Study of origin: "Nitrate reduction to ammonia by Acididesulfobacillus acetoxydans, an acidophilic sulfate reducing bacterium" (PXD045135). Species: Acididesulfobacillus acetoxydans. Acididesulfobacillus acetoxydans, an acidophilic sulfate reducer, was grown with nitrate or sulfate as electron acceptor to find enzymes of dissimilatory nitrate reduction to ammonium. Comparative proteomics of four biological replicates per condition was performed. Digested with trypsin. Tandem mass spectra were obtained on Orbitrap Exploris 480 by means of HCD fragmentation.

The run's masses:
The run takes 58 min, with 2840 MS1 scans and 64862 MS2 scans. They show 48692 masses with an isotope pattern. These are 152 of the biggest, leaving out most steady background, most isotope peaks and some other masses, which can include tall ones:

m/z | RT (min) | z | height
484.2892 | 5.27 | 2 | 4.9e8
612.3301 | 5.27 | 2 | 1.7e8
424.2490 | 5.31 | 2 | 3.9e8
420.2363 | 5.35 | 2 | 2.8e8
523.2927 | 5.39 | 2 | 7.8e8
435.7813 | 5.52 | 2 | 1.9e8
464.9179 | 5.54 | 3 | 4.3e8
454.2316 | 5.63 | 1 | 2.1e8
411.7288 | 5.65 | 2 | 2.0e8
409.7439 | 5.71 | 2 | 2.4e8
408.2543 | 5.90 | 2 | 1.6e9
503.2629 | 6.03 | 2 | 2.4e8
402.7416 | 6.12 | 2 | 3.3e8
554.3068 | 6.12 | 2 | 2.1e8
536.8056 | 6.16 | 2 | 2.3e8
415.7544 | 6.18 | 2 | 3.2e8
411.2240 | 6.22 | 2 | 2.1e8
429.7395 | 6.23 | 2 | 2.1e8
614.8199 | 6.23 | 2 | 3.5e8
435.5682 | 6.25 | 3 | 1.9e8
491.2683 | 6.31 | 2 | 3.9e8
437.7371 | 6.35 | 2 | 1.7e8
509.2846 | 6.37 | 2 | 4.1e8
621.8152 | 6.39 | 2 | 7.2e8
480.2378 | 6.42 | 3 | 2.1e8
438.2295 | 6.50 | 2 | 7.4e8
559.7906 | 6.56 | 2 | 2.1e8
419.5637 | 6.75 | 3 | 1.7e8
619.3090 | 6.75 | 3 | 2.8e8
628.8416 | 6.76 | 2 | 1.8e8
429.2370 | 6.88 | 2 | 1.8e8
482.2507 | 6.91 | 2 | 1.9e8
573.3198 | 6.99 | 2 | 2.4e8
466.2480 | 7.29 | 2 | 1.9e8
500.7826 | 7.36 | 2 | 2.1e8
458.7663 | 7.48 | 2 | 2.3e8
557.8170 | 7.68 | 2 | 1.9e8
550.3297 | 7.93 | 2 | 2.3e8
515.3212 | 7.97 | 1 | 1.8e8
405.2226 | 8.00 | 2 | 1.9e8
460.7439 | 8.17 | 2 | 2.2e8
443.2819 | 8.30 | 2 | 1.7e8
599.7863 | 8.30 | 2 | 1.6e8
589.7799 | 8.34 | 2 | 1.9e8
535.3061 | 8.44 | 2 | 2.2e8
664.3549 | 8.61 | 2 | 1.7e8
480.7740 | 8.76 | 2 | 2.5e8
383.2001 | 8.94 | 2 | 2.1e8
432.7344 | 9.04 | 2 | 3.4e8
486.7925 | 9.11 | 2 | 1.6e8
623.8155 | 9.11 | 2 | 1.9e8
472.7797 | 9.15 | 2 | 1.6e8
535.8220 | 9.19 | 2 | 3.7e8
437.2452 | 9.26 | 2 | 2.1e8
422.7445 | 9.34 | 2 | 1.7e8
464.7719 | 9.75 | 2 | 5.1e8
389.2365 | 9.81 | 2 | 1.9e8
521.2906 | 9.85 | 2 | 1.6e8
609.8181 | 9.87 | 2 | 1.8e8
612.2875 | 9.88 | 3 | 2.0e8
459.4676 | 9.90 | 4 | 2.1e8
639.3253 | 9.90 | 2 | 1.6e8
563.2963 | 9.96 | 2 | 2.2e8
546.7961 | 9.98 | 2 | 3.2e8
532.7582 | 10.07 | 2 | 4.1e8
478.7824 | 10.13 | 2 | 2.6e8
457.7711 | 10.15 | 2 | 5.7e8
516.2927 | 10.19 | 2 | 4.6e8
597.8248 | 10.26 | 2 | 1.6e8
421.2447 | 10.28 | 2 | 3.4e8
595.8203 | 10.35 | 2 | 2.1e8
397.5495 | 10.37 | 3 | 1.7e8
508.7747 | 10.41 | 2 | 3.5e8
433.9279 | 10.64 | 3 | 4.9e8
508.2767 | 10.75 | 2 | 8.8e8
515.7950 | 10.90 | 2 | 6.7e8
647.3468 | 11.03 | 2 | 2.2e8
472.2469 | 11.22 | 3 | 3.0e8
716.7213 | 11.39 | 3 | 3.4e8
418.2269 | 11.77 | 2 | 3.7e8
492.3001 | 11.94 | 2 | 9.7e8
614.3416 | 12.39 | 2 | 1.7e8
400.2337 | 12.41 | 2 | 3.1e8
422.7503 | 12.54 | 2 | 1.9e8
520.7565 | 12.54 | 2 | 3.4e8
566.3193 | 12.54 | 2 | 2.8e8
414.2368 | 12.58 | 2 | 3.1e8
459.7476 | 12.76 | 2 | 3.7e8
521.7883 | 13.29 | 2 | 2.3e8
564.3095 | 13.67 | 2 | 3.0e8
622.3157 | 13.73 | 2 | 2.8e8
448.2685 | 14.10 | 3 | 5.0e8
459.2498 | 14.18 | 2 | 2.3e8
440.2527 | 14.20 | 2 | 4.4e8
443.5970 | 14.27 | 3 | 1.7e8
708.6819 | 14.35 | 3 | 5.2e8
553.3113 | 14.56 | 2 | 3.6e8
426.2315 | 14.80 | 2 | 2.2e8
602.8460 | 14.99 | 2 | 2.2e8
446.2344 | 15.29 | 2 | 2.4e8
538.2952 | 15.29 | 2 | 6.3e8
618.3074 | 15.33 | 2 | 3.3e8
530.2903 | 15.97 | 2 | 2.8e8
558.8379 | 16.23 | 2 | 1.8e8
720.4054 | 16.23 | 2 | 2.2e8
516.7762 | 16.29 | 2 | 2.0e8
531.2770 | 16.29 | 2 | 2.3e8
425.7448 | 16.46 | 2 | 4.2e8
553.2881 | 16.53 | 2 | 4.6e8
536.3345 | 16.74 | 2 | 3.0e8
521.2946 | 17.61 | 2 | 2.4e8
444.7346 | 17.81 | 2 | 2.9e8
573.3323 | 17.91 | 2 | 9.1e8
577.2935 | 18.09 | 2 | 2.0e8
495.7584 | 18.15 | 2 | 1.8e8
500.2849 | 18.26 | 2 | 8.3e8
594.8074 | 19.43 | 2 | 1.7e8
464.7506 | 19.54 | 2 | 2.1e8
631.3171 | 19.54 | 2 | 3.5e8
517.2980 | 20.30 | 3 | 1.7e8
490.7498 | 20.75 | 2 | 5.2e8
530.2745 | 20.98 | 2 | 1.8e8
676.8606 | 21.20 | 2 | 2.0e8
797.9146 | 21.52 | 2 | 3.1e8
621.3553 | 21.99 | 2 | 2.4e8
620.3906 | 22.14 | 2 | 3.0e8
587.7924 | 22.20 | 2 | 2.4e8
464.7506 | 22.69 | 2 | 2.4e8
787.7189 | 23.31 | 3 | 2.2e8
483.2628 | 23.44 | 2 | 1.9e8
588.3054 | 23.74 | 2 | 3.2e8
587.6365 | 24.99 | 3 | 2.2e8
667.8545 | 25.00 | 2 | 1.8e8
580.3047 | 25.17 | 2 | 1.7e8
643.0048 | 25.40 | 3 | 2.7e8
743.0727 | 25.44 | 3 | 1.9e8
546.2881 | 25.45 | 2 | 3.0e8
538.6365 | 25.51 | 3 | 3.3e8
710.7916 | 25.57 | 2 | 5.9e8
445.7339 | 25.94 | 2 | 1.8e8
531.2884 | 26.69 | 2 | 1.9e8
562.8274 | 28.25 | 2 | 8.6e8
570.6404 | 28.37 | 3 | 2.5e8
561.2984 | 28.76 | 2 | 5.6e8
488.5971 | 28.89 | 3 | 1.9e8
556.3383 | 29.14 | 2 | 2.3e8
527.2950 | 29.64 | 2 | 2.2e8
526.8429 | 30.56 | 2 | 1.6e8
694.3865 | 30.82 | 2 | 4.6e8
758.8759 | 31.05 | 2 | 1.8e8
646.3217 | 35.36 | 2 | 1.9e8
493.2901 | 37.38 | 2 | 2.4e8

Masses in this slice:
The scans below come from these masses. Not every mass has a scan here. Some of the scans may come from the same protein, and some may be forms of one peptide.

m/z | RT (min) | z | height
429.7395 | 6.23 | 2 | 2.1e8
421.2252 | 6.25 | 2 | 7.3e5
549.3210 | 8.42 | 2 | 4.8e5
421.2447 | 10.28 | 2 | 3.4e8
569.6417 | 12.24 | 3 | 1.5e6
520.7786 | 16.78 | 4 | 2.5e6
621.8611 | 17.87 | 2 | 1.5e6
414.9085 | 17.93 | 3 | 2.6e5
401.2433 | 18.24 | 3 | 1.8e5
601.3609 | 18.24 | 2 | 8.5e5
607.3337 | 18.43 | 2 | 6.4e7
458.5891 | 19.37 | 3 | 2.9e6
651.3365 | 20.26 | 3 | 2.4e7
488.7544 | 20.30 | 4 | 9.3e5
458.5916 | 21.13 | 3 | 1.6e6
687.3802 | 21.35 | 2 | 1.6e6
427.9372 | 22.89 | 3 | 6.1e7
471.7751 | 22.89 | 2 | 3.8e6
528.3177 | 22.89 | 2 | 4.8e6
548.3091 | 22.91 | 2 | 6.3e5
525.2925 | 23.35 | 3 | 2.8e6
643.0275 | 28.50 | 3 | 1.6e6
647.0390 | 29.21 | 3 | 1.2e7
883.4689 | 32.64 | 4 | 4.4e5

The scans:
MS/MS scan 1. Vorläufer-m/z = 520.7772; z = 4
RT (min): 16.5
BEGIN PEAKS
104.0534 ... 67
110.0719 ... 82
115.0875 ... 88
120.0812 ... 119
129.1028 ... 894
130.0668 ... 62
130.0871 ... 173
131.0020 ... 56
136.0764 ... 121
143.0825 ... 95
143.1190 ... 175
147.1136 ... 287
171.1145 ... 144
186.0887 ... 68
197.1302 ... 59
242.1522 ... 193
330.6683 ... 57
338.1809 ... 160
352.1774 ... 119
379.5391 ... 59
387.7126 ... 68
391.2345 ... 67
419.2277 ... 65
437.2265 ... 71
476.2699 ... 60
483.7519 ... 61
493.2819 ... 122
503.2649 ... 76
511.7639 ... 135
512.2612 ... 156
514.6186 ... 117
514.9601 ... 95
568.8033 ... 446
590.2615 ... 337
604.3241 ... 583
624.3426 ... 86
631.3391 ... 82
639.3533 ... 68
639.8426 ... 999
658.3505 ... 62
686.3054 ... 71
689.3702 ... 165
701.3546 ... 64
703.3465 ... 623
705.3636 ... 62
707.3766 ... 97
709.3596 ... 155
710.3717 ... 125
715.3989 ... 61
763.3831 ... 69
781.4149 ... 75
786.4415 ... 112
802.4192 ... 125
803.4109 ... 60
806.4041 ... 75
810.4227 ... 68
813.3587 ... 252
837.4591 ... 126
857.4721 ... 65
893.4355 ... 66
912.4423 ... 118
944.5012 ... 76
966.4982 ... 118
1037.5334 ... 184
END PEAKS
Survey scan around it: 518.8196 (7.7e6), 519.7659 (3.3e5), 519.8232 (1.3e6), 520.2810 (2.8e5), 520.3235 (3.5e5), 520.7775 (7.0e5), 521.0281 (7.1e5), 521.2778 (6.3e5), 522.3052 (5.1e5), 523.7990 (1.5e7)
Candidate peptides:
1) M[Oxidation]NKAELVAAVAEKTDMSKK [0.99]
Source protein: Bacterial DNA-binding protein (DEACI_0534, A0A8S0X396)
Fragment ions: 104.05 is Imm-M, 115.09 is AA-CO internal, 129.10 is y1-H2O, 130.09 is y1-NH3, 143.08 is AA internal, 143.12 is VA-CO internal, 147.11 is y1, 171.11 is VA internal, 242.15 is VAA internal, 352.18 is b6²⁺, 379.54 is y10³⁺, 419.23 is y7²⁺, 437.23 is b8²⁺, 483.75 is y8²⁺, 493.28 is y4, 568.80 is y10²⁺, 590.26 is b5, 604.32 is y11²⁺, 639.35 is b6-CH4SO, 639.84 is y12²⁺, 689.37 is y13²⁺, 703.35 is b6, 709.36 is y6, 802.42 is b7, 837.46 is y7, 944.50 is b9, 966.50 is y8, 1037.53 is y9

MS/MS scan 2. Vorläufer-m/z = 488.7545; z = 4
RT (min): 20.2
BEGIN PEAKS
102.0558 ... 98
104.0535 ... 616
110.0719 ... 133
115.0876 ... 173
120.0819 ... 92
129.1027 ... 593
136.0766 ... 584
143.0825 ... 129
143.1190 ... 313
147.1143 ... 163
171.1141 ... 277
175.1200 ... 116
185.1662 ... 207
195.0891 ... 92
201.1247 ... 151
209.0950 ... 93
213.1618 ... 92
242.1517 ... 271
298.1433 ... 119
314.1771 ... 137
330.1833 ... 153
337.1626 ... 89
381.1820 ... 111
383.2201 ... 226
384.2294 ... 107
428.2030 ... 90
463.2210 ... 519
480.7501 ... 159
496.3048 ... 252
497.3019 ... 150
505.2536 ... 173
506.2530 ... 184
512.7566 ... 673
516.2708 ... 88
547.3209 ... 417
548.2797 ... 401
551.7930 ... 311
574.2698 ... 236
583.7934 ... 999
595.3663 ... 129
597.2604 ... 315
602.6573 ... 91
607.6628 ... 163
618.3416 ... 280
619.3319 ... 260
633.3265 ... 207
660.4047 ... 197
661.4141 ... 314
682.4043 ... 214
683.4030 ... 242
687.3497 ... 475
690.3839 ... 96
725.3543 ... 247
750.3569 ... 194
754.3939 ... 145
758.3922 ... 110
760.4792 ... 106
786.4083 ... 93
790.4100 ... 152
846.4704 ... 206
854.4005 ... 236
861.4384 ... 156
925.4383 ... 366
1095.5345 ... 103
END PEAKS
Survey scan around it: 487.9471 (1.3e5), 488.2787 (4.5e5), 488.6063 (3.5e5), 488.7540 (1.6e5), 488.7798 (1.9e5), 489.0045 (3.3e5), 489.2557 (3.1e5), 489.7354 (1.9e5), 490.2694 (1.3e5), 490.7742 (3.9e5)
Candidate peptides:
1) MNKAELVAAVAEKTDM[Oxidation]SK [0.99]
Source protein: Bacterial DNA-binding protein (DEACI_0534, A0A8S0X396)
Fragment ions: 102.06 is Imm-E, 104.05 is Imm-M, 115.09 is AA-CO internal, 129.10 is y1-H2O, 143.08 is AA internal, 143.12 is VA-CO internal, 147.11 is y1, 171.11 is VA internal, 185.17 is LV-CO internal, 213.16 is LV internal, 242.15 is VAA internal, 381.18 is y3, 428.20 is b4-NH3, 463.22 is y8²⁺, 512.76 is y9²⁺, 548.28 is y10²⁺, 551.79 is y11-CH4SO²⁺, 574.27 is b5, 583.79 is y11²⁺, 597.26 is y5, 607.66 is y17³⁺, 633.33 is y12²⁺, 687.35 is b6, 725.35 is y6, 754.39 is y14²⁺, 854.40 is y7, 861.44 is y8-CH4SO, 925.44 is y8, 1095.53 is y10
Apparently also in the isolation window: GHAAPALYSVLAHR/3 at m/z 488.27, with 175.12 is y1, 195.09 is b2, 337.16 is b4, 383.22 is y3, 496.30 is y4, 505.25 is b6, 618.34 is b7, 682.40 is y6

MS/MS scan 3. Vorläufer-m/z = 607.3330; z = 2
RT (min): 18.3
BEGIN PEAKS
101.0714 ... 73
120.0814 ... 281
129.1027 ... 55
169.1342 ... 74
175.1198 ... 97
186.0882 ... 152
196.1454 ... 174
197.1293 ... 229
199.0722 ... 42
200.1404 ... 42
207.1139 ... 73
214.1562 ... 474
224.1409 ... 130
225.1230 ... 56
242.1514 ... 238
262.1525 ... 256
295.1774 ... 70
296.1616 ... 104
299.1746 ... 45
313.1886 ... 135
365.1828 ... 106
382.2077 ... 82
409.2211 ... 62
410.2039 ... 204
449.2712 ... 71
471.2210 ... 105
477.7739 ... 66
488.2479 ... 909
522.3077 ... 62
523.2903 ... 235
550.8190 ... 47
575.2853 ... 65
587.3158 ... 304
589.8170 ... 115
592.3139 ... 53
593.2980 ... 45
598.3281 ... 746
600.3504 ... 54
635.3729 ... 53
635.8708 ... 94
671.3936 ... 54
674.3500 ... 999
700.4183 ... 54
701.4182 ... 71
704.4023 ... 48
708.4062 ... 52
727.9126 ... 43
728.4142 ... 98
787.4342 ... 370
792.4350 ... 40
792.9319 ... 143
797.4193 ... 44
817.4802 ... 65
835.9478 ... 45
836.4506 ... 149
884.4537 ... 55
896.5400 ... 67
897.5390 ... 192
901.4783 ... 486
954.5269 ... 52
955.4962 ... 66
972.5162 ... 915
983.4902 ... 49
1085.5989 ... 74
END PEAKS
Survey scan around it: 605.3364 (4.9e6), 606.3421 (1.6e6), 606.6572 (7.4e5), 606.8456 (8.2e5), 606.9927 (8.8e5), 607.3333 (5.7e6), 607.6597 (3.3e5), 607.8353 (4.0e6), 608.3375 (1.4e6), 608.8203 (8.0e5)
Candidate peptides:
1) QLANLSVPESR [0.99]
Source protein: Ribosome-recycling factor (frr, A0A8S0WHA8)
Fragment ions: 101.07 is a1, 169.13 is VP-CO internal, 175.12 is y1, 186.09 is AN internal, 197.13 is VP internal, 214.16 is a2, 224.14 is b2-H2O, 225.12 is b2-NH3, 242.15 is b2, 262.15 is y2, 295.18 is b3-H2O, 296.16 is b3-NH3, 299.17 is LAN internal, 313.19 is b3, 409.22 is b4-H2O, 410.20 is b4-NH3, 471.22 is y4-NH3, 488.25 is y4, 522.31 is b5-H2O, 523.29 is b5-NH3, 587.32 is y5, 598.33 is prec-H2O²⁺, 674.35 is y6, 708.41 is b7-H2O, 787.43 is y7, 884.45 is y8-NH3, 901.48 is y8, 955.50 is y9-NH3, 972.52 is y9, 1085.60 is y10

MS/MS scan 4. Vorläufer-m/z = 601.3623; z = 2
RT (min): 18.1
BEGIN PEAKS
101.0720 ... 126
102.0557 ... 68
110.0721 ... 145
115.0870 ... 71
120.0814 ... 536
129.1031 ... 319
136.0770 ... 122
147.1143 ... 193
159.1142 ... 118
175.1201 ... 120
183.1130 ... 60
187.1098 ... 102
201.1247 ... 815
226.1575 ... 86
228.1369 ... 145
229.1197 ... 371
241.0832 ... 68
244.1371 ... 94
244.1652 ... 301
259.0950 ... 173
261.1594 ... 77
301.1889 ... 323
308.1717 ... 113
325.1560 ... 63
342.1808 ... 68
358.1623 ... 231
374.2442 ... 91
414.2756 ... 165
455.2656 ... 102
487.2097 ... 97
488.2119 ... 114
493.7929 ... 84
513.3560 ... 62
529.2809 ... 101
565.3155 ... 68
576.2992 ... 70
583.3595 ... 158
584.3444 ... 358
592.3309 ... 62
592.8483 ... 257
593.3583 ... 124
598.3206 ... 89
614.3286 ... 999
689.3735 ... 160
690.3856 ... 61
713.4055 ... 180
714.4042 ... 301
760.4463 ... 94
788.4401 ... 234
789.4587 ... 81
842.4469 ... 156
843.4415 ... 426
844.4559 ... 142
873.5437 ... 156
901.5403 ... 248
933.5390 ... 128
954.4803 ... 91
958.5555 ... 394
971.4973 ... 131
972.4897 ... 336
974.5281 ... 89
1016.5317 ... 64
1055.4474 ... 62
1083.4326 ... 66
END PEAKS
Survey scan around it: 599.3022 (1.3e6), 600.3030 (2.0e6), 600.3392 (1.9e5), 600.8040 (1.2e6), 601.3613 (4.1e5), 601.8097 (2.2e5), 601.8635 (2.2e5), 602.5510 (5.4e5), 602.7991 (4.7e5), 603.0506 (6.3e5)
Candidate peptides:
1) RFSGGALVLGPK [0.99]
Source protein: Carbon-nitrogen hydrolase domain protein (DEACI_0680, A0A8S0WW44)
Fragment ions: 120.08 is Imm-F, 129.10 is y1-H2O, 147.11 is y1, 226.16 is y2-H2O, 244.17 is y2, 301.19 is y3, 414.28 is y4, 576.30 is b6, 592.85 is prec-NH3²⁺, 689.37 is b7, 788.44 is b8, 873.54 is a9, 901.54 is b9, 958.56 is b10
Apparently also in the isolation window: DLEEVPENVR/2 at m/z 600.30, with 175.12 is y1, 229.12 is b2, 358.16 is b3, 487.21 is b4, 614.33 is y5, 713.41 is y6, 842.45 is y7

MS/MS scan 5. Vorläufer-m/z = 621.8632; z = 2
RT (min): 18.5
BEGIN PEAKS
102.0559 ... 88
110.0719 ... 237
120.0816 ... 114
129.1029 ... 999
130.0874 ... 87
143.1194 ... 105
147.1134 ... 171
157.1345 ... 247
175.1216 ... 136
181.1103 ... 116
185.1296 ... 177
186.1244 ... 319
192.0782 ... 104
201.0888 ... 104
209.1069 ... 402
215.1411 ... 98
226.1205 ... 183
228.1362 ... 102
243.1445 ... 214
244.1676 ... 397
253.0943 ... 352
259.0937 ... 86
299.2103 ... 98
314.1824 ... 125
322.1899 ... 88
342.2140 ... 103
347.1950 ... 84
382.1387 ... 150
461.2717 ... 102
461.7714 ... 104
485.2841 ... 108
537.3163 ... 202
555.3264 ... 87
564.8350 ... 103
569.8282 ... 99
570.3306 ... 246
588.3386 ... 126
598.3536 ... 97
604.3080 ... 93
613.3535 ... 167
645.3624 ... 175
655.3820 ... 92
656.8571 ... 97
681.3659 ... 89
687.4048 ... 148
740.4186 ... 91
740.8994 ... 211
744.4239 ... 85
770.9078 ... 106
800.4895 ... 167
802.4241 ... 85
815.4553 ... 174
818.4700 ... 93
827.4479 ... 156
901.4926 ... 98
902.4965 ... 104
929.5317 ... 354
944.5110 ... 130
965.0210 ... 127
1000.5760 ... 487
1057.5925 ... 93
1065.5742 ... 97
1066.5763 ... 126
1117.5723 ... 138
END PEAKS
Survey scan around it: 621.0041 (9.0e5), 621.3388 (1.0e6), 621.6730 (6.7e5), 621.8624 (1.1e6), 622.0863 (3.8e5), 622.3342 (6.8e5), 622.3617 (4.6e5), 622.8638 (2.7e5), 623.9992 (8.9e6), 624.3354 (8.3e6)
Candidate peptides:
1) NKAELVAAVAEK [0.99]
Source protein: Bacterial DNA-binding protein (DEACI_0534, A0A8S0X396)
Fragment ions: 102.06 is Imm-E, 129.10 is y1-H2O, 130.09 is y1-NH3, 147.11 is y1, 226.12 is b2-NH3, 243.14 is b2, 314.18 is b3, 347.20 is y3, 564.84 is y11²⁺, 570.33 is y6-H2O, 588.34 is y6, 655.38 is b6, 687.40 is y7, 800.49 is y8, 929.53 is y9, 1000.58 is y10

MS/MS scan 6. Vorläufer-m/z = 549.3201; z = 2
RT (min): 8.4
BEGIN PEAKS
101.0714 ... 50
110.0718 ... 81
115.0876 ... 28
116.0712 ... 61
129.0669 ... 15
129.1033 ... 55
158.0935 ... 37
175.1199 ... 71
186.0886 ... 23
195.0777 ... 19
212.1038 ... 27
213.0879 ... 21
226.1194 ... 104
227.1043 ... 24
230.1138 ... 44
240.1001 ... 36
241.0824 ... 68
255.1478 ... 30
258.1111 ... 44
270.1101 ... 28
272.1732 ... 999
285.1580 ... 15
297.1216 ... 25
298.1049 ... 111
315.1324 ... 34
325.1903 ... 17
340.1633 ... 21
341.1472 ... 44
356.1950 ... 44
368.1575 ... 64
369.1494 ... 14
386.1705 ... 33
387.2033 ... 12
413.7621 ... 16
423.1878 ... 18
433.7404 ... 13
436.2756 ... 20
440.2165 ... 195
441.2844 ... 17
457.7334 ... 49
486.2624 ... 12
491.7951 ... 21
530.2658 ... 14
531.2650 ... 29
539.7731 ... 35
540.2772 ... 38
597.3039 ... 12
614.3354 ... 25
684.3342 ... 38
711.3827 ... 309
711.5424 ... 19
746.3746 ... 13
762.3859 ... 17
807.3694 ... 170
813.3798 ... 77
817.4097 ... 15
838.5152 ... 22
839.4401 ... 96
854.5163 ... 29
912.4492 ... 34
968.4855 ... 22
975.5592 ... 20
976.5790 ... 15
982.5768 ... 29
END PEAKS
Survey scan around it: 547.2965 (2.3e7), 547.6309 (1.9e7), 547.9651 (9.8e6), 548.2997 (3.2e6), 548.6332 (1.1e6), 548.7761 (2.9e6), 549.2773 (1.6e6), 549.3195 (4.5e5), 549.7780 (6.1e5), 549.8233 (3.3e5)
Candidate peptides:
1) AGKALKDAVQP [0.90]
Source protein: Bacterial DNA-binding protein (DEACI_0534, A0A8S0X396)
Fragment ions: 101.07 is a2, 116.07 is y1, 129.07 is b2, 226.12 is y2-H2O, 227.10 is y2-NH3, 325.19 is y3-H2O, 441.28 is b5, 491.80 is b10²⁺, 854.52 is b9, 982.58 is b10
Apparently also in the isolation window: QEGAPQVDPR/2 at m/z 548.78, with 175.12 is y1, 258.11 is b2, 272.17 is y2, 315.13 is b3, 386.17 is b4, 387.20 is y3, 711.38 is y6, 839.44 is y8, 968.49 is y9

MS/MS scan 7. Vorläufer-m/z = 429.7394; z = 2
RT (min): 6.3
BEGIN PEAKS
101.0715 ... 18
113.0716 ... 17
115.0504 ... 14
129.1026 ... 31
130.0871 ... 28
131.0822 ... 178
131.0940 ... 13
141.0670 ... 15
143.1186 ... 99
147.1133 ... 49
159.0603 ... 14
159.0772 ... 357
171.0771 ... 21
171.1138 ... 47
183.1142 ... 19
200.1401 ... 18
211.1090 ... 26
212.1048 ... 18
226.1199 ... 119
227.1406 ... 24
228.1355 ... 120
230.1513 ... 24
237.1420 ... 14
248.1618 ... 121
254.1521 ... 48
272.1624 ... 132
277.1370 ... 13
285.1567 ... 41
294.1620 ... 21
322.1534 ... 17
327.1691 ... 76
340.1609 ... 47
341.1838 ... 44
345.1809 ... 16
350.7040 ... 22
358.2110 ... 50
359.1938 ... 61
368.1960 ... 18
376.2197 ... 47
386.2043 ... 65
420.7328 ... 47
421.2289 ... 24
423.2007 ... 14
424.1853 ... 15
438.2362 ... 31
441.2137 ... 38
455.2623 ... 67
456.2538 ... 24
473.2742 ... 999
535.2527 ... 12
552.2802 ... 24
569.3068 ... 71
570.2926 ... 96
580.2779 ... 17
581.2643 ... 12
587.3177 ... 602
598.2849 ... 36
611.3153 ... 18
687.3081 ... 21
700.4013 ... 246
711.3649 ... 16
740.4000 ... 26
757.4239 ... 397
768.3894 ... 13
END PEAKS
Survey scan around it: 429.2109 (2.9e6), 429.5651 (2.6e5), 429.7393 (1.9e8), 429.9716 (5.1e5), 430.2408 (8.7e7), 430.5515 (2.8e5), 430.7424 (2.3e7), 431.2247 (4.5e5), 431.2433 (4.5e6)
Candidate peptides:
1) TGLNPQTK [0.99]
Source protein: Bacterial DNA-binding protein (DEACI_0534, A0A8S0X396)
Fragment ions: 101.07 is Imm-Q, 129.10 is y1-H2O, 130.09 is y1-NH3, 131.08 is a2, 141.07 is b2-H2O, 143.12 is GL-CO internal, 147.11 is y1, 159.08 is b2, 171.11 is GL internal, 212.10 is NP internal, 226.12 is PQ internal, 228.14 is y4-H2O²⁺, 230.15 is y2-H2O, 237.14 is y4²⁺, 248.16 is y2, 254.15 is b3-H2O, 272.16 is b3, 285.16 is y5-H2O²⁺, 294.16 is y5²⁺, 327.17 is PQT internal, 340.16 is NPQ internal, 350.70 is y6²⁺, 358.21 is y3-H2O, 359.19 is y3-NH3, 368.20 is b4-H2O, 376.22 is y3, 386.20 is b4, 420.73 is prec-H2O²⁺, 421.23 is prec-NH3²⁺, 441.21 is NPQT internal, 455.26 is y4-H2O, 473.27 is y4, 569.31 is y5-H2O, 570.29 is y5-NH3, 587.32 is y5, 611.32 is b6, 700.40 is y6, 740.40 is y7-NH3, 757.42 is y7

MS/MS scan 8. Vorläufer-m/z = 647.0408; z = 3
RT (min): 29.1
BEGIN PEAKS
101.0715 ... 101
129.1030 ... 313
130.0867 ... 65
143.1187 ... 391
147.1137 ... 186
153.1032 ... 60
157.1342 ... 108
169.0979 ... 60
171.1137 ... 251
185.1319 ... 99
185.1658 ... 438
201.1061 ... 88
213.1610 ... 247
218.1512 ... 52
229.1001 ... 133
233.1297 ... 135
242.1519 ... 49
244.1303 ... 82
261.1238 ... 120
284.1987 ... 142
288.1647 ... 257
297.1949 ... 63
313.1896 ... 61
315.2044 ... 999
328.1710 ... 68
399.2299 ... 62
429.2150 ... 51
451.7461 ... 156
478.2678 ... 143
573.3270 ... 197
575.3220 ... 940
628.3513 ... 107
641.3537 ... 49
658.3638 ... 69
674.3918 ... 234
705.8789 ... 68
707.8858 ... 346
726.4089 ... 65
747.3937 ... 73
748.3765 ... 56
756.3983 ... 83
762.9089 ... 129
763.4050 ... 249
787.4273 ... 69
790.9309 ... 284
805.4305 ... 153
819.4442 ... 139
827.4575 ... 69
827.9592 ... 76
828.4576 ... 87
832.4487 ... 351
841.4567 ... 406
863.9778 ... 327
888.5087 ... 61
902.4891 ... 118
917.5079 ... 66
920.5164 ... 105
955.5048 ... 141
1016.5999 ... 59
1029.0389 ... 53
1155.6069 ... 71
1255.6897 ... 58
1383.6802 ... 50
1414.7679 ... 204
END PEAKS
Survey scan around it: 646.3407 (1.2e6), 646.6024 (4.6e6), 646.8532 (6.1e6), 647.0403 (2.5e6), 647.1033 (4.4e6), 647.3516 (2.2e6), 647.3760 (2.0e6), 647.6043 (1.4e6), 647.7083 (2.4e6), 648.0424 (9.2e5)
Candidate peptides:
1) VLAIQPWDKTTLPSIEK [0.99]
Source protein: Ribosome-recycling factor (frr, A0A8S0WHA8)
Fragment ions: 101.07 is Imm-Q, 129.10 is y1-H2O, 130.09 is y1-NH3, 147.11 is y1, 185.17 is a2, 213.16 is b2, 284.20 is b3, 313.19 is AIQ internal, 573.33 is y5, 707.89 is y12²⁺, 762.91 is y13-H2O²⁺, 763.41 is y13-NH3²⁺, 828.46 is y14²⁺, 863.98 is y15²⁺, 888.51 is y8, 920.52 is y16²⁺, 1016.60 is y9, 1414.77 is y12
Apparently also in the isolation window: AVLDKMEAQLRPVETPMVPYPAK/4 at m/z 646.60, with 171.11 is b2, 218.15 is y2, 315.20 is y3, 478.27 is y4, 575.32 is y5, 658.36 is b6, 674.39 is y6, 805.43 is y7, 902.49 is y8, 1255.69 is b11

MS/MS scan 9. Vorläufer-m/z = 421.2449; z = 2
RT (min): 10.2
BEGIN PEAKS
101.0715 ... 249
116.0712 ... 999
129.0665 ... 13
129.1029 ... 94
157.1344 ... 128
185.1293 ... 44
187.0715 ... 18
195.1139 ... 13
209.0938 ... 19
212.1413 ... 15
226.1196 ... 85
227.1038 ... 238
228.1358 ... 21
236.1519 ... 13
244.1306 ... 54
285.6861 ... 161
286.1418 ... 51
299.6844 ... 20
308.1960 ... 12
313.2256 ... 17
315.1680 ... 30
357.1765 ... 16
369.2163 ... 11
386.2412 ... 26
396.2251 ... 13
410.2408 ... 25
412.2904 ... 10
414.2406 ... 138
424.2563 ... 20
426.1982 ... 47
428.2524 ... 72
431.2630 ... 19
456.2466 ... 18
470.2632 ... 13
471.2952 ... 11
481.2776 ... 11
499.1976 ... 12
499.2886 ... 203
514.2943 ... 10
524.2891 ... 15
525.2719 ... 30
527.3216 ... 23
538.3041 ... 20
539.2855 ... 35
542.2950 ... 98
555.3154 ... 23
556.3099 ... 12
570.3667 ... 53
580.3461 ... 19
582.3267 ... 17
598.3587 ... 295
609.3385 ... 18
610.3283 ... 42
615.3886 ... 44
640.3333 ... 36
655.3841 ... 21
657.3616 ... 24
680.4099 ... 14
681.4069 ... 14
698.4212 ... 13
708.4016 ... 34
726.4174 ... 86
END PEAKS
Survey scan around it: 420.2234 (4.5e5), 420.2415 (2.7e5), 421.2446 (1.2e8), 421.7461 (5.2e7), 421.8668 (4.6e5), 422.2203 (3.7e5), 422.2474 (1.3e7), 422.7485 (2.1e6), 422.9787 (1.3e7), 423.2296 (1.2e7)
Relative to scan 6, the neutral mass is about 256.15 Da lighter. The peaks in common include scan 6's y1. Moved by the same mass: that scan's b5 to 185.13 (b2 here), b9 to 598.36 (b6 here), b10 to 726.42 (b7 here).
Candidate peptides:
1) ALKDAVQP [0.99]
Source protein: Bacterial DNA-binding protein (DEACI_0534, A0A8S0X396)
Fragment ions: 101.07 is Imm-Q, 116.07 is y1, 157.13 is a2, 185.13 is b2, 187.07 is DA internal, 226.12 is y2-H2O, 227.10 is y2-NH3, 228.14 is VQ internal, 244.13 is y2, 286.14 is DAV internal, 299.68 is b6²⁺, 313.23 is b3, 315.17 is KDA internal, 396.23 is y4-H2O, 410.24 is b4-H2O, 414.24 is y4, 428.25 is b4, 471.30 is a5, 481.28 is b5-H2O, 499.29 is b5, 570.37 is a6, 580.35 is b6-H2O, 598.36 is b6, 640.33 is y6-NH3, 657.36 is y6, 698.42 is a7, 708.40 is b7-H2O, 726.42 is b7

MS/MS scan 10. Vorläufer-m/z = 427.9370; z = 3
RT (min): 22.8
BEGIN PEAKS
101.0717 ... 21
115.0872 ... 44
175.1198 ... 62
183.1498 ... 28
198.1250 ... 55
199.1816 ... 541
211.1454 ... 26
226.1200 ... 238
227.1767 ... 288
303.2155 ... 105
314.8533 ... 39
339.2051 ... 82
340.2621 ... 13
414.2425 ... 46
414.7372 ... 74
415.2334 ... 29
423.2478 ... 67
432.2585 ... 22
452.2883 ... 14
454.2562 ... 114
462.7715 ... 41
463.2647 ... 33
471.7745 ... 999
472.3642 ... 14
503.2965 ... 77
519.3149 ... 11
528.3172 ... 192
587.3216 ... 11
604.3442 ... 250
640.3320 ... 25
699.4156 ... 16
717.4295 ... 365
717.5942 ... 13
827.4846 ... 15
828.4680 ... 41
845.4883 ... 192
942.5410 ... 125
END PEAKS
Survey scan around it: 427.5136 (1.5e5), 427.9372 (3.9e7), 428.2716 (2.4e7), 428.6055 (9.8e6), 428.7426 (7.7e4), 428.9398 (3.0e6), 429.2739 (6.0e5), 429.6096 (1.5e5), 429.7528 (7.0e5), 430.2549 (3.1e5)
Candidate peptides:
1) LIIPQLTAEKR [0.99]
Source protein: Ribosome-recycling factor (frr, A0A8S0WHA8)
Fragment ions: 101.07 is Imm-Q, 175.12 is y1, 183.15 is IP-CO internal, 198.13 is PQ-CO internal, 199.18 is a2, 211.15 is IP internal, 226.12 is PQ internal, 227.18 is b2, 303.22 is y2, 314.85 is y8³⁺, 339.21 is IPQ internal, 340.26 is b3, 414.74 is y7-NH3²⁺, 415.23 is y3-NH3, 423.25 is y7²⁺, 432.26 is y3, 452.29 is IIPQ internal, 462.77 is y8-H2O²⁺, 463.26 is y8-NH3²⁺, 471.77 is y8²⁺, 503.30 is y4, 519.31 is y9-H2O²⁺, 528.32 is y9²⁺, 587.32 is y5-NH3, 604.34 is y5, 640.33 is PQLTAE internal, 699.42 is y6-H2O, 717.43 is y6, 827.48 is y7-H2O, 828.47 is y7-NH3, 845.49 is y7, 942.54 is y8

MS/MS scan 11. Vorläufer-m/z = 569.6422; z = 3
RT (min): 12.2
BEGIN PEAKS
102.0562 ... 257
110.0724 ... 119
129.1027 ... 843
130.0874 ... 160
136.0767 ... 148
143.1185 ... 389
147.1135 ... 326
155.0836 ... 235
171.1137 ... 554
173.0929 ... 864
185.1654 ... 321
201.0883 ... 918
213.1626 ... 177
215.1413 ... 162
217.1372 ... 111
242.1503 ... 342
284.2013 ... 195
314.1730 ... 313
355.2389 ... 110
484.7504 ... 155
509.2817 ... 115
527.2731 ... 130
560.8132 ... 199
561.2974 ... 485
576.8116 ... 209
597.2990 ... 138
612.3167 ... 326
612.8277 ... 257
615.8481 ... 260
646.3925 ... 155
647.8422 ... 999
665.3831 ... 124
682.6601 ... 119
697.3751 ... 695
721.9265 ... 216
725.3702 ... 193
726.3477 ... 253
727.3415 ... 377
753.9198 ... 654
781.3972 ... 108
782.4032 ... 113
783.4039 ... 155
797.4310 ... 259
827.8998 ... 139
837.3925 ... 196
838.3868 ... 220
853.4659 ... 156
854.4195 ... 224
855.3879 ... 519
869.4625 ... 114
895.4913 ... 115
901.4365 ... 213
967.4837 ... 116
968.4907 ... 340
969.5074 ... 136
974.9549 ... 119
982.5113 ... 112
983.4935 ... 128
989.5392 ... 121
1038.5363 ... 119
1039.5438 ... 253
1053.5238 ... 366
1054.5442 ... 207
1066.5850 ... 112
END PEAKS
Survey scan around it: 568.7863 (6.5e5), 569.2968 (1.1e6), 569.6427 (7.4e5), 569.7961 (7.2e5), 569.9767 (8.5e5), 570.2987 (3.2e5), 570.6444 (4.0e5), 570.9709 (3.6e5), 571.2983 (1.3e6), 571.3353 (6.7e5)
Candidate peptides:
1) AELVAAVAEKTDM[Oxidation]SKK [0.99]
Source protein: Bacterial DNA-binding protein (DEACI_0534, A0A8S0X396)
Fragment ions: 102.06 is Imm-E, 129.10 is y1-H2O, 130.09 is y1-NH3, 147.11 is y1, 173.09 is a2, 201.09 is b2, 242.15 is VAA internal, 284.20 is LVA internal, 314.17 is b3, 355.24 is LVAA internal, 509.28 is y4, 527.27 is y9²⁺, 576.81 is y10²⁺, 612.32 is y11²⁺, 647.84 is y12²⁺, 697.38 is y13²⁺, 753.92 is y14²⁺, 989.54 is y9-CH4SO, 1053.52 is y9, 1066.59 is b11-NH3

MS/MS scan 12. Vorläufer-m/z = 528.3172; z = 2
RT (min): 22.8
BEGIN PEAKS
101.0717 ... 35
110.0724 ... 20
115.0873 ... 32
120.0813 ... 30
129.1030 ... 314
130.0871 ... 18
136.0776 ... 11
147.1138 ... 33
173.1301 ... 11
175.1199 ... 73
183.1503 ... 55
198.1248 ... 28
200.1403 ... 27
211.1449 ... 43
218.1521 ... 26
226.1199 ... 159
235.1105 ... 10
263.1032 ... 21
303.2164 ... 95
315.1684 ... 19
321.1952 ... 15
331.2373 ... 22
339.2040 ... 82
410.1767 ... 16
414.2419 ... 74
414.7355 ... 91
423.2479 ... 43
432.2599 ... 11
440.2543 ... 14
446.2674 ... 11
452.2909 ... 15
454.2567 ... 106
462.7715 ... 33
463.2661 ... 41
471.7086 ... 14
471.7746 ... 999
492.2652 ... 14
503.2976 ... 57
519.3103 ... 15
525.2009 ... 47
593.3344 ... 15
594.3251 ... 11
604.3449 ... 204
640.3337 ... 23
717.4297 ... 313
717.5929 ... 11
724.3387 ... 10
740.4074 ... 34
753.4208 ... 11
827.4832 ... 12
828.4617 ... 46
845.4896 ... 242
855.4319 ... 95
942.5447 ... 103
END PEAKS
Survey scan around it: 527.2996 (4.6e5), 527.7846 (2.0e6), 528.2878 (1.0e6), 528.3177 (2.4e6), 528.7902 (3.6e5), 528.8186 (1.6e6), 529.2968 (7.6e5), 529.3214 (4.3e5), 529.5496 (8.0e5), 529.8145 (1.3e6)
Compared with scan 10, this peptide measures about 226.17 Da lighter. The two peak together, so the shorter may have broken off the longer in the ion source. The peaks in common include that scan's y3, y4, y5, y6, y7, y7²⁺, y8 and y8²⁺.
Candidate peptides:
1) IPQLTAEKR [0.99]
Source protein: Ribosome-recycling factor (frr, A0A8S0WHA8)
Fragment ions: 101.07 is Imm-Q, 175.12 is y1, 183.15 is a2, 198.12 is PQ-CO internal, 211.14 is b2, 226.12 is PQ internal, 303.22 is y2, 321.20 is b3-H2O, 339.20 is b3, 414.74 is y7-NH3²⁺, 423.25 is y7²⁺, 432.26 is y3, 440.25 is PQLT internal, 452.29 is b4, 462.77 is y8-H2O²⁺, 463.27 is y8-NH3²⁺, 471.77 is y8²⁺, 503.30 is y4, 519.31 is prec-H2O²⁺, 604.34 is y5, 640.33 is PQLTAE internal, 717.43 is y6, 753.42 is b7, 827.48 is y7-H2O, 828.46 is y7-NH3, 845.49 is y7, 942.54 is y8

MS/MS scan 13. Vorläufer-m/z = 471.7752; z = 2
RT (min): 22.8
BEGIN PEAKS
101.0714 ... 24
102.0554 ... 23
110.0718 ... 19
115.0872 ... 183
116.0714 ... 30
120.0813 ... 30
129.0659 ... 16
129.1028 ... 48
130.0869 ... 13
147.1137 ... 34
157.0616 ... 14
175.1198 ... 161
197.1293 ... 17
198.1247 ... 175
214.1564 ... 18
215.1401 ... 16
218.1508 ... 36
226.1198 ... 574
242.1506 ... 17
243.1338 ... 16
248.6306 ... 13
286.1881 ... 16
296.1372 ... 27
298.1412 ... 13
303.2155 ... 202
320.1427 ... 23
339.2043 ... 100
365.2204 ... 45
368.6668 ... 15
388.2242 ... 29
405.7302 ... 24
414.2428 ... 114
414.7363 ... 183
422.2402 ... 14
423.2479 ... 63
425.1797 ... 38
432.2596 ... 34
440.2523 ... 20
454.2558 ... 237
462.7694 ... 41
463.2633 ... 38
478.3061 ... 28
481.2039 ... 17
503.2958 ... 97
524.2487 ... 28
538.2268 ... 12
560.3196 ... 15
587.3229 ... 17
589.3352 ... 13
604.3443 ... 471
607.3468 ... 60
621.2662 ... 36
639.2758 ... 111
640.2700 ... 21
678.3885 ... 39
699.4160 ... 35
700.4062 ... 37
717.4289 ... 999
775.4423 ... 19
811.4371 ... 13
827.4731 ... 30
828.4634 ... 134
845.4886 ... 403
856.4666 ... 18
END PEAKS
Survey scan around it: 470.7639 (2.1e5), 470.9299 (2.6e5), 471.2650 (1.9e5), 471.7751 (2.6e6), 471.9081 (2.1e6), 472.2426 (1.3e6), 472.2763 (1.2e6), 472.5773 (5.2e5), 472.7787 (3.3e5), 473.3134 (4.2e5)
Relative to scan 12, the neutral mass is about 113.08 Da lighter. The two peak together, so the shorter may have broken off the longer in the ion source. Shared peaks include that scan's y1, y2, y3, y4, y5, y6, y7 and y7²⁺. Shifted by that mass: scan 12's b3 to 226.12 (b2 here), b4 to 339.20 (b3 here).
Candidate peptides:
1) PQLTAEKR [0.99]
Source protein: Ribosome-recycling factor (frr, A0A8S0WHA8)
Fragment ions: 101.07 is Imm-Q, 102.06 is Imm-E, 175.12 is y1, 197.13 is LT-H2O internal, 198.12 is a2, 214.16 is QL-CO internal, 215.14 is LT internal, 226.12 is b2, 242.15 is QL internal, 286.19 is y2-NH3, 303.22 is y2, 339.20 is b3, 414.74 is y7-NH3²⁺, 422.24 is b4-H2O, 423.25 is y7²⁺, 432.26 is y3, 440.25 is b4, 462.77 is prec-H2O²⁺, 463.26 is prec-NH3²⁺, 503.30 is y4, 587.32 is y5-NH3, 604.34 is y5, 699.42 is y6-H2O, 700.41 is y6-NH3, 717.43 is y6, 827.47 is y7-H2O, 828.46 is y7-NH3, 845.49 is y7

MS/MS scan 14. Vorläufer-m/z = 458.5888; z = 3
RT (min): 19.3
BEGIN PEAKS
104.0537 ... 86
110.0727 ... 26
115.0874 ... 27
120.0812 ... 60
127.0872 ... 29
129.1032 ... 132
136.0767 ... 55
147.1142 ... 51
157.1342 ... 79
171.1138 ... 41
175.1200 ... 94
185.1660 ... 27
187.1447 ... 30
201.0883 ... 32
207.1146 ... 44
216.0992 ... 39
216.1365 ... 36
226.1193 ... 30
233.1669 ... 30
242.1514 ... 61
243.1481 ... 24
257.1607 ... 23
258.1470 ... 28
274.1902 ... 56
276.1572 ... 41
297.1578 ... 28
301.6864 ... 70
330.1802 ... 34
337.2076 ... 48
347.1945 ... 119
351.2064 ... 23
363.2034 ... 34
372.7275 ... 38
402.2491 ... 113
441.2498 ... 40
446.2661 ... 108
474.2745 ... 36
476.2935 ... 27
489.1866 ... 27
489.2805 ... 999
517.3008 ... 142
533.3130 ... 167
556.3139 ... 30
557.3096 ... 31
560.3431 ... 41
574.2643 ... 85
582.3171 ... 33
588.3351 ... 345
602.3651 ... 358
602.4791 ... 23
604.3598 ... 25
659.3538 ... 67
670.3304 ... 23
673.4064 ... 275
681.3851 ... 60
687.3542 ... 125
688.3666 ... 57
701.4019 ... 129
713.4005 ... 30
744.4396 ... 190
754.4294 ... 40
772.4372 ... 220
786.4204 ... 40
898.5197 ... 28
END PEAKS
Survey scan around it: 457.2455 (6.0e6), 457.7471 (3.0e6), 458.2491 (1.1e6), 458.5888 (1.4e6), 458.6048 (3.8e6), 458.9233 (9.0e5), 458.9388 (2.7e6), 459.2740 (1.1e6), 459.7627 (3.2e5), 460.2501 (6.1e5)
Relative to scan 5, this peptide measures about 131.03 Da heavier. The peaks in common include scan 5's y1, y3 and y6. Moved by the same mass: scan 5's b6 to 786.42 (b7 here).
Candidate peptides:
1) MNKAELVAAVAEK [0.99]
Source protein: Bacterial DNA-binding protein (DEACI_0534, A0A8S0X396)
Fragment ions: 104.05 is Imm-M, 129.10 is y1-H2O, 147.11 is y1, 242.15 is VAA internal, 258.15 is y2-H2O, 276.16 is y2, 347.19 is y3, 446.27 is y4, 517.30 is y5, 574.26 is b5, 588.34 is y6, 659.35 is a6, 670.33 is b6-NH3, 687.35 is b6, 786.42 is b7
Apparently also in the isolation window: SKFIGPAAISQVR/3 at m/z 458.60, with 175.12 is y1, 216.14 is b2, 274.19 is y2, 363.20 is b3, 402.25 is y3, 489.28 is y4, 533.31 is b5, 602.37 is y5, 673.41 is y6, 701.40 is b7, 744.44 is y7, 772.44 is b8, 898.52 is y9

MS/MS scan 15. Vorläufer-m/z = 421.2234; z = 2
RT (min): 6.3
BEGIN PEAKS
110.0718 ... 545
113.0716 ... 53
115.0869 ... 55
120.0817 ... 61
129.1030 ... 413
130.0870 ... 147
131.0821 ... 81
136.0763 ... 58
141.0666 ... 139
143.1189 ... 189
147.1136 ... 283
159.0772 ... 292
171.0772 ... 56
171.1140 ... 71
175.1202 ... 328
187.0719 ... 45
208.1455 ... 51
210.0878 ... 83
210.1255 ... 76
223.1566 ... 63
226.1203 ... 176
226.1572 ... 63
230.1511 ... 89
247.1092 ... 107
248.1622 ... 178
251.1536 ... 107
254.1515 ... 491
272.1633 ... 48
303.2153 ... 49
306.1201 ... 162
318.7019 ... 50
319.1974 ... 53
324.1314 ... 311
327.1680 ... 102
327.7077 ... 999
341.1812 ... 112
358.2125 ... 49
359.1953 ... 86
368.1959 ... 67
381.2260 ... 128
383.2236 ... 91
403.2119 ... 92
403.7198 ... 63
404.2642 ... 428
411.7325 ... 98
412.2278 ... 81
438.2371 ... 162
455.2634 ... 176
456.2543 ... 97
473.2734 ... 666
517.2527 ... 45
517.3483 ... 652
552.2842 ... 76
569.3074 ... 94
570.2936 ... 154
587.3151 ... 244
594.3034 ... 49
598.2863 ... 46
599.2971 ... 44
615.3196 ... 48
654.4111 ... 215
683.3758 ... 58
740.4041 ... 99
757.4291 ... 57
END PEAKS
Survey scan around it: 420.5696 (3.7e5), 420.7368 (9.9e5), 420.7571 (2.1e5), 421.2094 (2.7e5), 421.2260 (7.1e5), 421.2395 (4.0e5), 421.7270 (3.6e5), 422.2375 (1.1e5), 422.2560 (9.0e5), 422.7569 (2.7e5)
Candidate peptides:
1) TGLN[Ammonia-loss]PQTK [0.35]
2) another sequence or form [0.65]
Source protein: Bacterial DNA-binding protein (DEACI_0534, A0A8S0X396), if the peptide is right
Fragment ions: 129.10 is y1-H2O, 130.09 is y1-NH3, 131.08 is a2, 141.07 is b2-H2O, 147.11 is y1, 159.08 is b2, 230.15 is y2-H2O, 248.16 is y2, 254.15 is b3-H2O, 272.16 is b3, 327.17 is PQT internal, 358.21 is y3-H2O, 359.20 is y3-NH3, 412.23 is prec-H2O²⁺, 455.26 is y4-H2O, 456.25 is y4-NH3, 473.27 is y4, 552.28 is y5-H2O, 570.29 is y5, 683.38 is y6, 740.40 is y7

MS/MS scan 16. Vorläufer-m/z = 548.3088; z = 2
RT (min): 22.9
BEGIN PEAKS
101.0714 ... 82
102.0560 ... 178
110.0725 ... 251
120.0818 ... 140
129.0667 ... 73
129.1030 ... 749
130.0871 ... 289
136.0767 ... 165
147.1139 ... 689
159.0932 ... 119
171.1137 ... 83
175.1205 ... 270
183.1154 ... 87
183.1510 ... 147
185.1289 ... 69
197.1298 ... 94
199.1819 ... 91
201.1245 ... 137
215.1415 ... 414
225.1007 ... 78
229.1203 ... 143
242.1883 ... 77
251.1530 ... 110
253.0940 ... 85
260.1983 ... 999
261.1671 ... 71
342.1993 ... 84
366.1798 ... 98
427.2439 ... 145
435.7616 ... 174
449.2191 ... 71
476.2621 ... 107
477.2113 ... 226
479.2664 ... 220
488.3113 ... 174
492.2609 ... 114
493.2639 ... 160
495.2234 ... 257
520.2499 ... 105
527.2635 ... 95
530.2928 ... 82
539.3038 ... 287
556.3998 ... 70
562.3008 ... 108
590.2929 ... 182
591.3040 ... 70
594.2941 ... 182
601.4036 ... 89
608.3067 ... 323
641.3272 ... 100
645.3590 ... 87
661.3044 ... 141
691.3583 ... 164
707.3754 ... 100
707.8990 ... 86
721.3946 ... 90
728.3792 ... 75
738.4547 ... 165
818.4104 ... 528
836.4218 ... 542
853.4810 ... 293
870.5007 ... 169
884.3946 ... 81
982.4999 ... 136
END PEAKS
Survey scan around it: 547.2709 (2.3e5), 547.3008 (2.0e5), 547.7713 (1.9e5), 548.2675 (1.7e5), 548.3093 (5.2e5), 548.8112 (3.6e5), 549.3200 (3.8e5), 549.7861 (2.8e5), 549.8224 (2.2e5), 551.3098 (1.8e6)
Candidate peptides:
1) EIDHILDLK [0.99]
Source protein: Ribosome-recycling factor (frr, A0A8S0WHA8)
Fragment ions: 102.06 is a1, 110.07 is Imm-H, 129.10 is y1-H2O, 130.09 is y1-NH3, 147.11 is y1, 201.12 is ID-CO internal, 215.14 is a2, 225.10 is DH-CO internal, 229.12 is ID internal, 242.19 is y2-H2O, 251.15 is HI internal, 253.09 is DH internal, 260.20 is y2, 366.18 is IDH internal, 427.24 is y7²⁺, 477.21 is b4-H2O, 479.27 is IDHI internal, 488.31 is y4, 495.22 is b4, 539.30 is prec-H2O²⁺, 590.29 is b5-H2O, 601.40 is y5, 608.31 is b5, 721.39 is b6, 738.45 is y6, 818.41 is b7-H2O, 836.42 is b7, 853.48 is y7

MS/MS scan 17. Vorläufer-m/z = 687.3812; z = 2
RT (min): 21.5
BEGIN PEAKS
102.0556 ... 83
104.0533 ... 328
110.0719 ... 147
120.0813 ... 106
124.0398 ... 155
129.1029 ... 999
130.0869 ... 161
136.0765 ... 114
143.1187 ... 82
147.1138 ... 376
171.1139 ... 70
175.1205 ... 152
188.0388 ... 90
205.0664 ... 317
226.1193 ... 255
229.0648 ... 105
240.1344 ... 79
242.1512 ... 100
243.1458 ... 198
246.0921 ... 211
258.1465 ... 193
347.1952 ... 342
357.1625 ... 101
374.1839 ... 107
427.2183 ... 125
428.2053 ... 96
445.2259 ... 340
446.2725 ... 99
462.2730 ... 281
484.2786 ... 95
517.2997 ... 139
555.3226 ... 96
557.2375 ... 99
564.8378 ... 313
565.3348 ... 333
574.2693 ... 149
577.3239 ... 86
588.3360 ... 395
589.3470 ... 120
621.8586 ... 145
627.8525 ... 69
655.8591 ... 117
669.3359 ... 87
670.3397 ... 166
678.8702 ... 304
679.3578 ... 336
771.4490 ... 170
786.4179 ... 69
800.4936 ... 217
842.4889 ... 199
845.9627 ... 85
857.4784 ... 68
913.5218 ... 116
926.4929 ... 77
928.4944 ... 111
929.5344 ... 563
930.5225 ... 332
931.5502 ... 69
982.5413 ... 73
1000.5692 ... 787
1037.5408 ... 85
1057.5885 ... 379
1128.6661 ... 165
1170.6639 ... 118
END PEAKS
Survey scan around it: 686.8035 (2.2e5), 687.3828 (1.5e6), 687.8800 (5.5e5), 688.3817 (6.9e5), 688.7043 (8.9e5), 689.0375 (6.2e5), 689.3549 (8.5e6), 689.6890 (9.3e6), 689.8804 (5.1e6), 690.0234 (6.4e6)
The same neutral mass as scan 14, in a different charge state, but 2 min later. Shared peaks include scan 14's b5, b7, y1, y3, y5 and y6.
Candidate peptides:
1) MNKAELVAAVAEK [0.99]
Source protein: Bacterial DNA-binding protein (DEACI_0534, A0A8S0X396)
Fragment ions: 102.06 is Imm-E, 104.05 is Imm-M, 129.10 is y1-H2O, 130.09 is y1-NH3, 143.12 is VA-CO internal, 147.11 is y1, 171.11 is VA internal, 229.06 is b2-NH3, 242.15 is VAA internal, 243.15 is NK internal, 246.09 is b2, 258.15 is y2-H2O, 347.20 is y3, 357.16 is b3-NH3, 374.18 is b3, 427.22 is b4-H2O, 445.23 is b4, 517.30 is y5, 557.24 is b5-NH3, 564.84 is y11²⁺, 565.33 is y11²⁺ M+1, 574.27 is b5, 588.34 is y6, 621.86 is y12²⁺, 669.34 is b6-H2O, 678.87 is prec-NH3²⁺, 786.42 is b7, 800.49 is y8, 928.49 is b9, 929.53 is y9, 1000.57 is y10, 1128.67 is y11

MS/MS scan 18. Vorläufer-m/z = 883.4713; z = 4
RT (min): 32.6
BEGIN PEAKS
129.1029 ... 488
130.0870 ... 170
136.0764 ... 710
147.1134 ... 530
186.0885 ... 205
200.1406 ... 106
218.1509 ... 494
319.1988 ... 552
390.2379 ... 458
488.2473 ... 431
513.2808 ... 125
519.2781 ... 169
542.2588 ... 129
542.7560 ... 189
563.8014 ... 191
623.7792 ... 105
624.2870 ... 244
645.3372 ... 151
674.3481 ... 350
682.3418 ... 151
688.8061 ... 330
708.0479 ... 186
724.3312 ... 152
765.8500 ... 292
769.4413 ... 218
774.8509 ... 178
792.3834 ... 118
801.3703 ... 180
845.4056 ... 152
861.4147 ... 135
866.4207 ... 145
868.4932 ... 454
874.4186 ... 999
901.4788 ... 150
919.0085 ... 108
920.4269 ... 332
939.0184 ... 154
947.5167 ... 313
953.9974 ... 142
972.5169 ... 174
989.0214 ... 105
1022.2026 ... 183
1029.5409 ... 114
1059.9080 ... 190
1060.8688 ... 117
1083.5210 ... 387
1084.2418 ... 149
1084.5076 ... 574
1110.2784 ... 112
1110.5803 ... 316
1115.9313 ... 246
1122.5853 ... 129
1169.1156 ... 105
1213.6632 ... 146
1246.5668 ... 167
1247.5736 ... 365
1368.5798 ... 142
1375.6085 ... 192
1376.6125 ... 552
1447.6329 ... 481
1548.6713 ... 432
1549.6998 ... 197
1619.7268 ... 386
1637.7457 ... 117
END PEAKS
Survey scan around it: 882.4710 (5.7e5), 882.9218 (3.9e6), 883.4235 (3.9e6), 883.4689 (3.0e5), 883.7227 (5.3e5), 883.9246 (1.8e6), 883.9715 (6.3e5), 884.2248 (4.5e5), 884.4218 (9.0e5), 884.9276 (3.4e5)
Relative to scan 3, the neutral mass is about 2317.20 Da heavier. Shared peaks include scan 3's y4, y6, y8 and y9.
Candidate peptides:
1) ANPALLDRVM[Oxidation]VDYYGTPTPVKQLANLSVPESR [0.90]
Source protein: Ribosome-recycling factor (frr, A0A8S0WHA8)
Fragment ions: 136.08 is Imm-Y, 186.09 is b2, 488.25 is y4, 674.35 is y6, 769.44 is y14²⁺, 868.49 is y16²⁺, 901.48 is y8, 919.01 is y17²⁺, 939.02 is y18-NH3²⁺, 947.52 is y18²⁺, 972.52 is y9, 1022.20 is y27³⁺, 1059.91 is y28³⁺, 1110.58 is y20²⁺, 1115.93 is y30³⁺, 1213.66 is y11
Apparently also in the isolation window: GAIRDMFEYYEATAK/2 at m/z 882.92, with 147.11 is y1, 218.15 is y2, 319.20 is y3, 390.24 is y4, 513.28 is b5, 519.28 is y5, 682.34 is y6, 845.41 is y7, 1246.57 is b10, 1375.61 is b11

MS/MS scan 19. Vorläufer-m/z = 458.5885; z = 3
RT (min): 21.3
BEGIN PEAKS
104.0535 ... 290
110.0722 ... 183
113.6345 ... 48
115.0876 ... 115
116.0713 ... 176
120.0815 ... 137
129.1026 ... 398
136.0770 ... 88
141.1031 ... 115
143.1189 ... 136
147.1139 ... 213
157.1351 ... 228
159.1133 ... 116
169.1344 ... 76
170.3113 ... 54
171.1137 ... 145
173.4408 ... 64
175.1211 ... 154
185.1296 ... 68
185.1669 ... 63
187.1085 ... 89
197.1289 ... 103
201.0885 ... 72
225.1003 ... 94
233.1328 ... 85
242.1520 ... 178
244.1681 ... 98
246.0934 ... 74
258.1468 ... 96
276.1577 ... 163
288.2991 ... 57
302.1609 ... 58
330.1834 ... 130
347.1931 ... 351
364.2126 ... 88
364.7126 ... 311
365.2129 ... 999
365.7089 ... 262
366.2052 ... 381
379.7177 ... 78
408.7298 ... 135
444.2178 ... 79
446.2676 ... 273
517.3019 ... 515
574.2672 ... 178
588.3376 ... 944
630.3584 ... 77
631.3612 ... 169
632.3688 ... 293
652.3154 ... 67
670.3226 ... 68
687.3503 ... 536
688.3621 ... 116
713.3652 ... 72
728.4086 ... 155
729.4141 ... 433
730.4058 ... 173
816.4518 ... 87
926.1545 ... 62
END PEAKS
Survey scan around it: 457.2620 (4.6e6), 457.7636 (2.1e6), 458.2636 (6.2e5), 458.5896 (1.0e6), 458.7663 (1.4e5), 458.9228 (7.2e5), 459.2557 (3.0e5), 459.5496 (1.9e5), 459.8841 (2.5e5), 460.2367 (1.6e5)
Same precursor as scan 14, but 2 min later. The peaks in common include that scan's b5, b6, y1, y2, y3, y4, y5 and y6.
Candidate peptides:
1) MNKAELVAAVAEK [0.99]
Source protein: Bacterial DNA-binding protein (DEACI_0534, A0A8S0X396)
Fragment ions: 104.05 is Imm-M, 129.10 is y1-H2O, 147.11 is y1, 242.15 is VAA internal, 246.09 is b2, 258.15 is y2-H2O, 276.16 is y2, 347.19 is y3, 446.27 is y4, 517.30 is y5, 574.27 is b5, 588.34 is y6, 670.32 is b6-NH3, 687.35 is b6

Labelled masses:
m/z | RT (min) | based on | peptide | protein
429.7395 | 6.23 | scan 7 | TGLNPQTK | Bacterial DNA-binding protein (A0A8S0X396)
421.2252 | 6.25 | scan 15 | TGLN[Ammonia-loss]PQTK (only a guess) | Bacterial DNA-binding protein (A0A8S0X396), if the peptide is right
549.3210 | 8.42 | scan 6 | AGKALKDAVQP | Bacterial DNA-binding protein (A0A8S0X396)
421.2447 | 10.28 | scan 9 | ALKDAVQP | Bacterial DNA-binding protein (A0A8S0X396)
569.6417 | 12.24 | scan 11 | AELVAAVAEKTDM[Oxidation]SKK | Bacterial DNA-binding protein (A0A8S0X396)
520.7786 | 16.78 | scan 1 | M[Oxidation]NKAELVAAVAEKTDMSKK | Bacterial DNA-binding protein (A0A8S0X396)
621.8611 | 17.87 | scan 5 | NKAELVAAVAEK | Bacterial DNA-binding protein (A0A8S0X396)
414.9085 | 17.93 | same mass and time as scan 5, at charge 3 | NKAELVAAVAEK | Bacterial DNA-binding protein (A0A8S0X396)
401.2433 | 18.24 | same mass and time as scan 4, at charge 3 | RFSGGALVLGPK | Carbon-nitrogen hydrolase domain protein (A0A8S0WW44)
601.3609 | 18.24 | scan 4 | RFSGGALVLGPK | Carbon-nitrogen hydrolase domain protein (A0A8S0WW44)
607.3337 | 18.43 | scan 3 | QLANLSVPESR | frr
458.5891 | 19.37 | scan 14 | MNKAELVAAVAEK | Bacterial DNA-binding protein (A0A8S0X396)
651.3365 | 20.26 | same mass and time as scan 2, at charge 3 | MNKAELVAAVAEKTDM[Oxidation]SK | Bacterial DNA-binding protein (A0A8S0X396)
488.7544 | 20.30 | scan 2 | MNKAELVAAVAEKTDM[Oxidation]SK | Bacterial DNA-binding protein (A0A8S0X396)
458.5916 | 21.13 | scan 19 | MNKAELVAAVAEK | Bacterial DNA-binding protein (A0A8S0X396)
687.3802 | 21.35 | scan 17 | MNKAELVAAVAEK | Bacterial DNA-binding protein (A0A8S0X396)
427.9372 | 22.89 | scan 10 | LIIPQLTAEKR | frr
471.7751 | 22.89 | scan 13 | PQLTAEKR | frr
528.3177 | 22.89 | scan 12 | IPQLTAEKR | frr
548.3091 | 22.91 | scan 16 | EIDHILDLK | frr
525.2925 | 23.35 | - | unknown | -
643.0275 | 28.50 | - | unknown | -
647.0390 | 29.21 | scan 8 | VLAIQPWDKTTLPSIEK | frr
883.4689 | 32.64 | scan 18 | ANPALLDRVM[Oxidation]VDYYGTPTPVKQLANLSVPESR | frr

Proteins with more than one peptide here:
- Scans 1, 2, 5, 6, 7, 9, 11, 14, 17 and 19: 8 peptides of Bacterial DNA-binding protein (DEACI_0534, A0A8S0X396). These scans cover residues 1-19, 59-66 and 81-91 of its 91 residues. Scan 15 may belong here too.
- Scans 3, 8, 10, 12, 13, 16 and 18: 7 peptides of Ribosome-recycling factor (frr, A0A8S0WHA8). These scans cover residues 32-80, 100-110 and 170-178 of its 185 residues.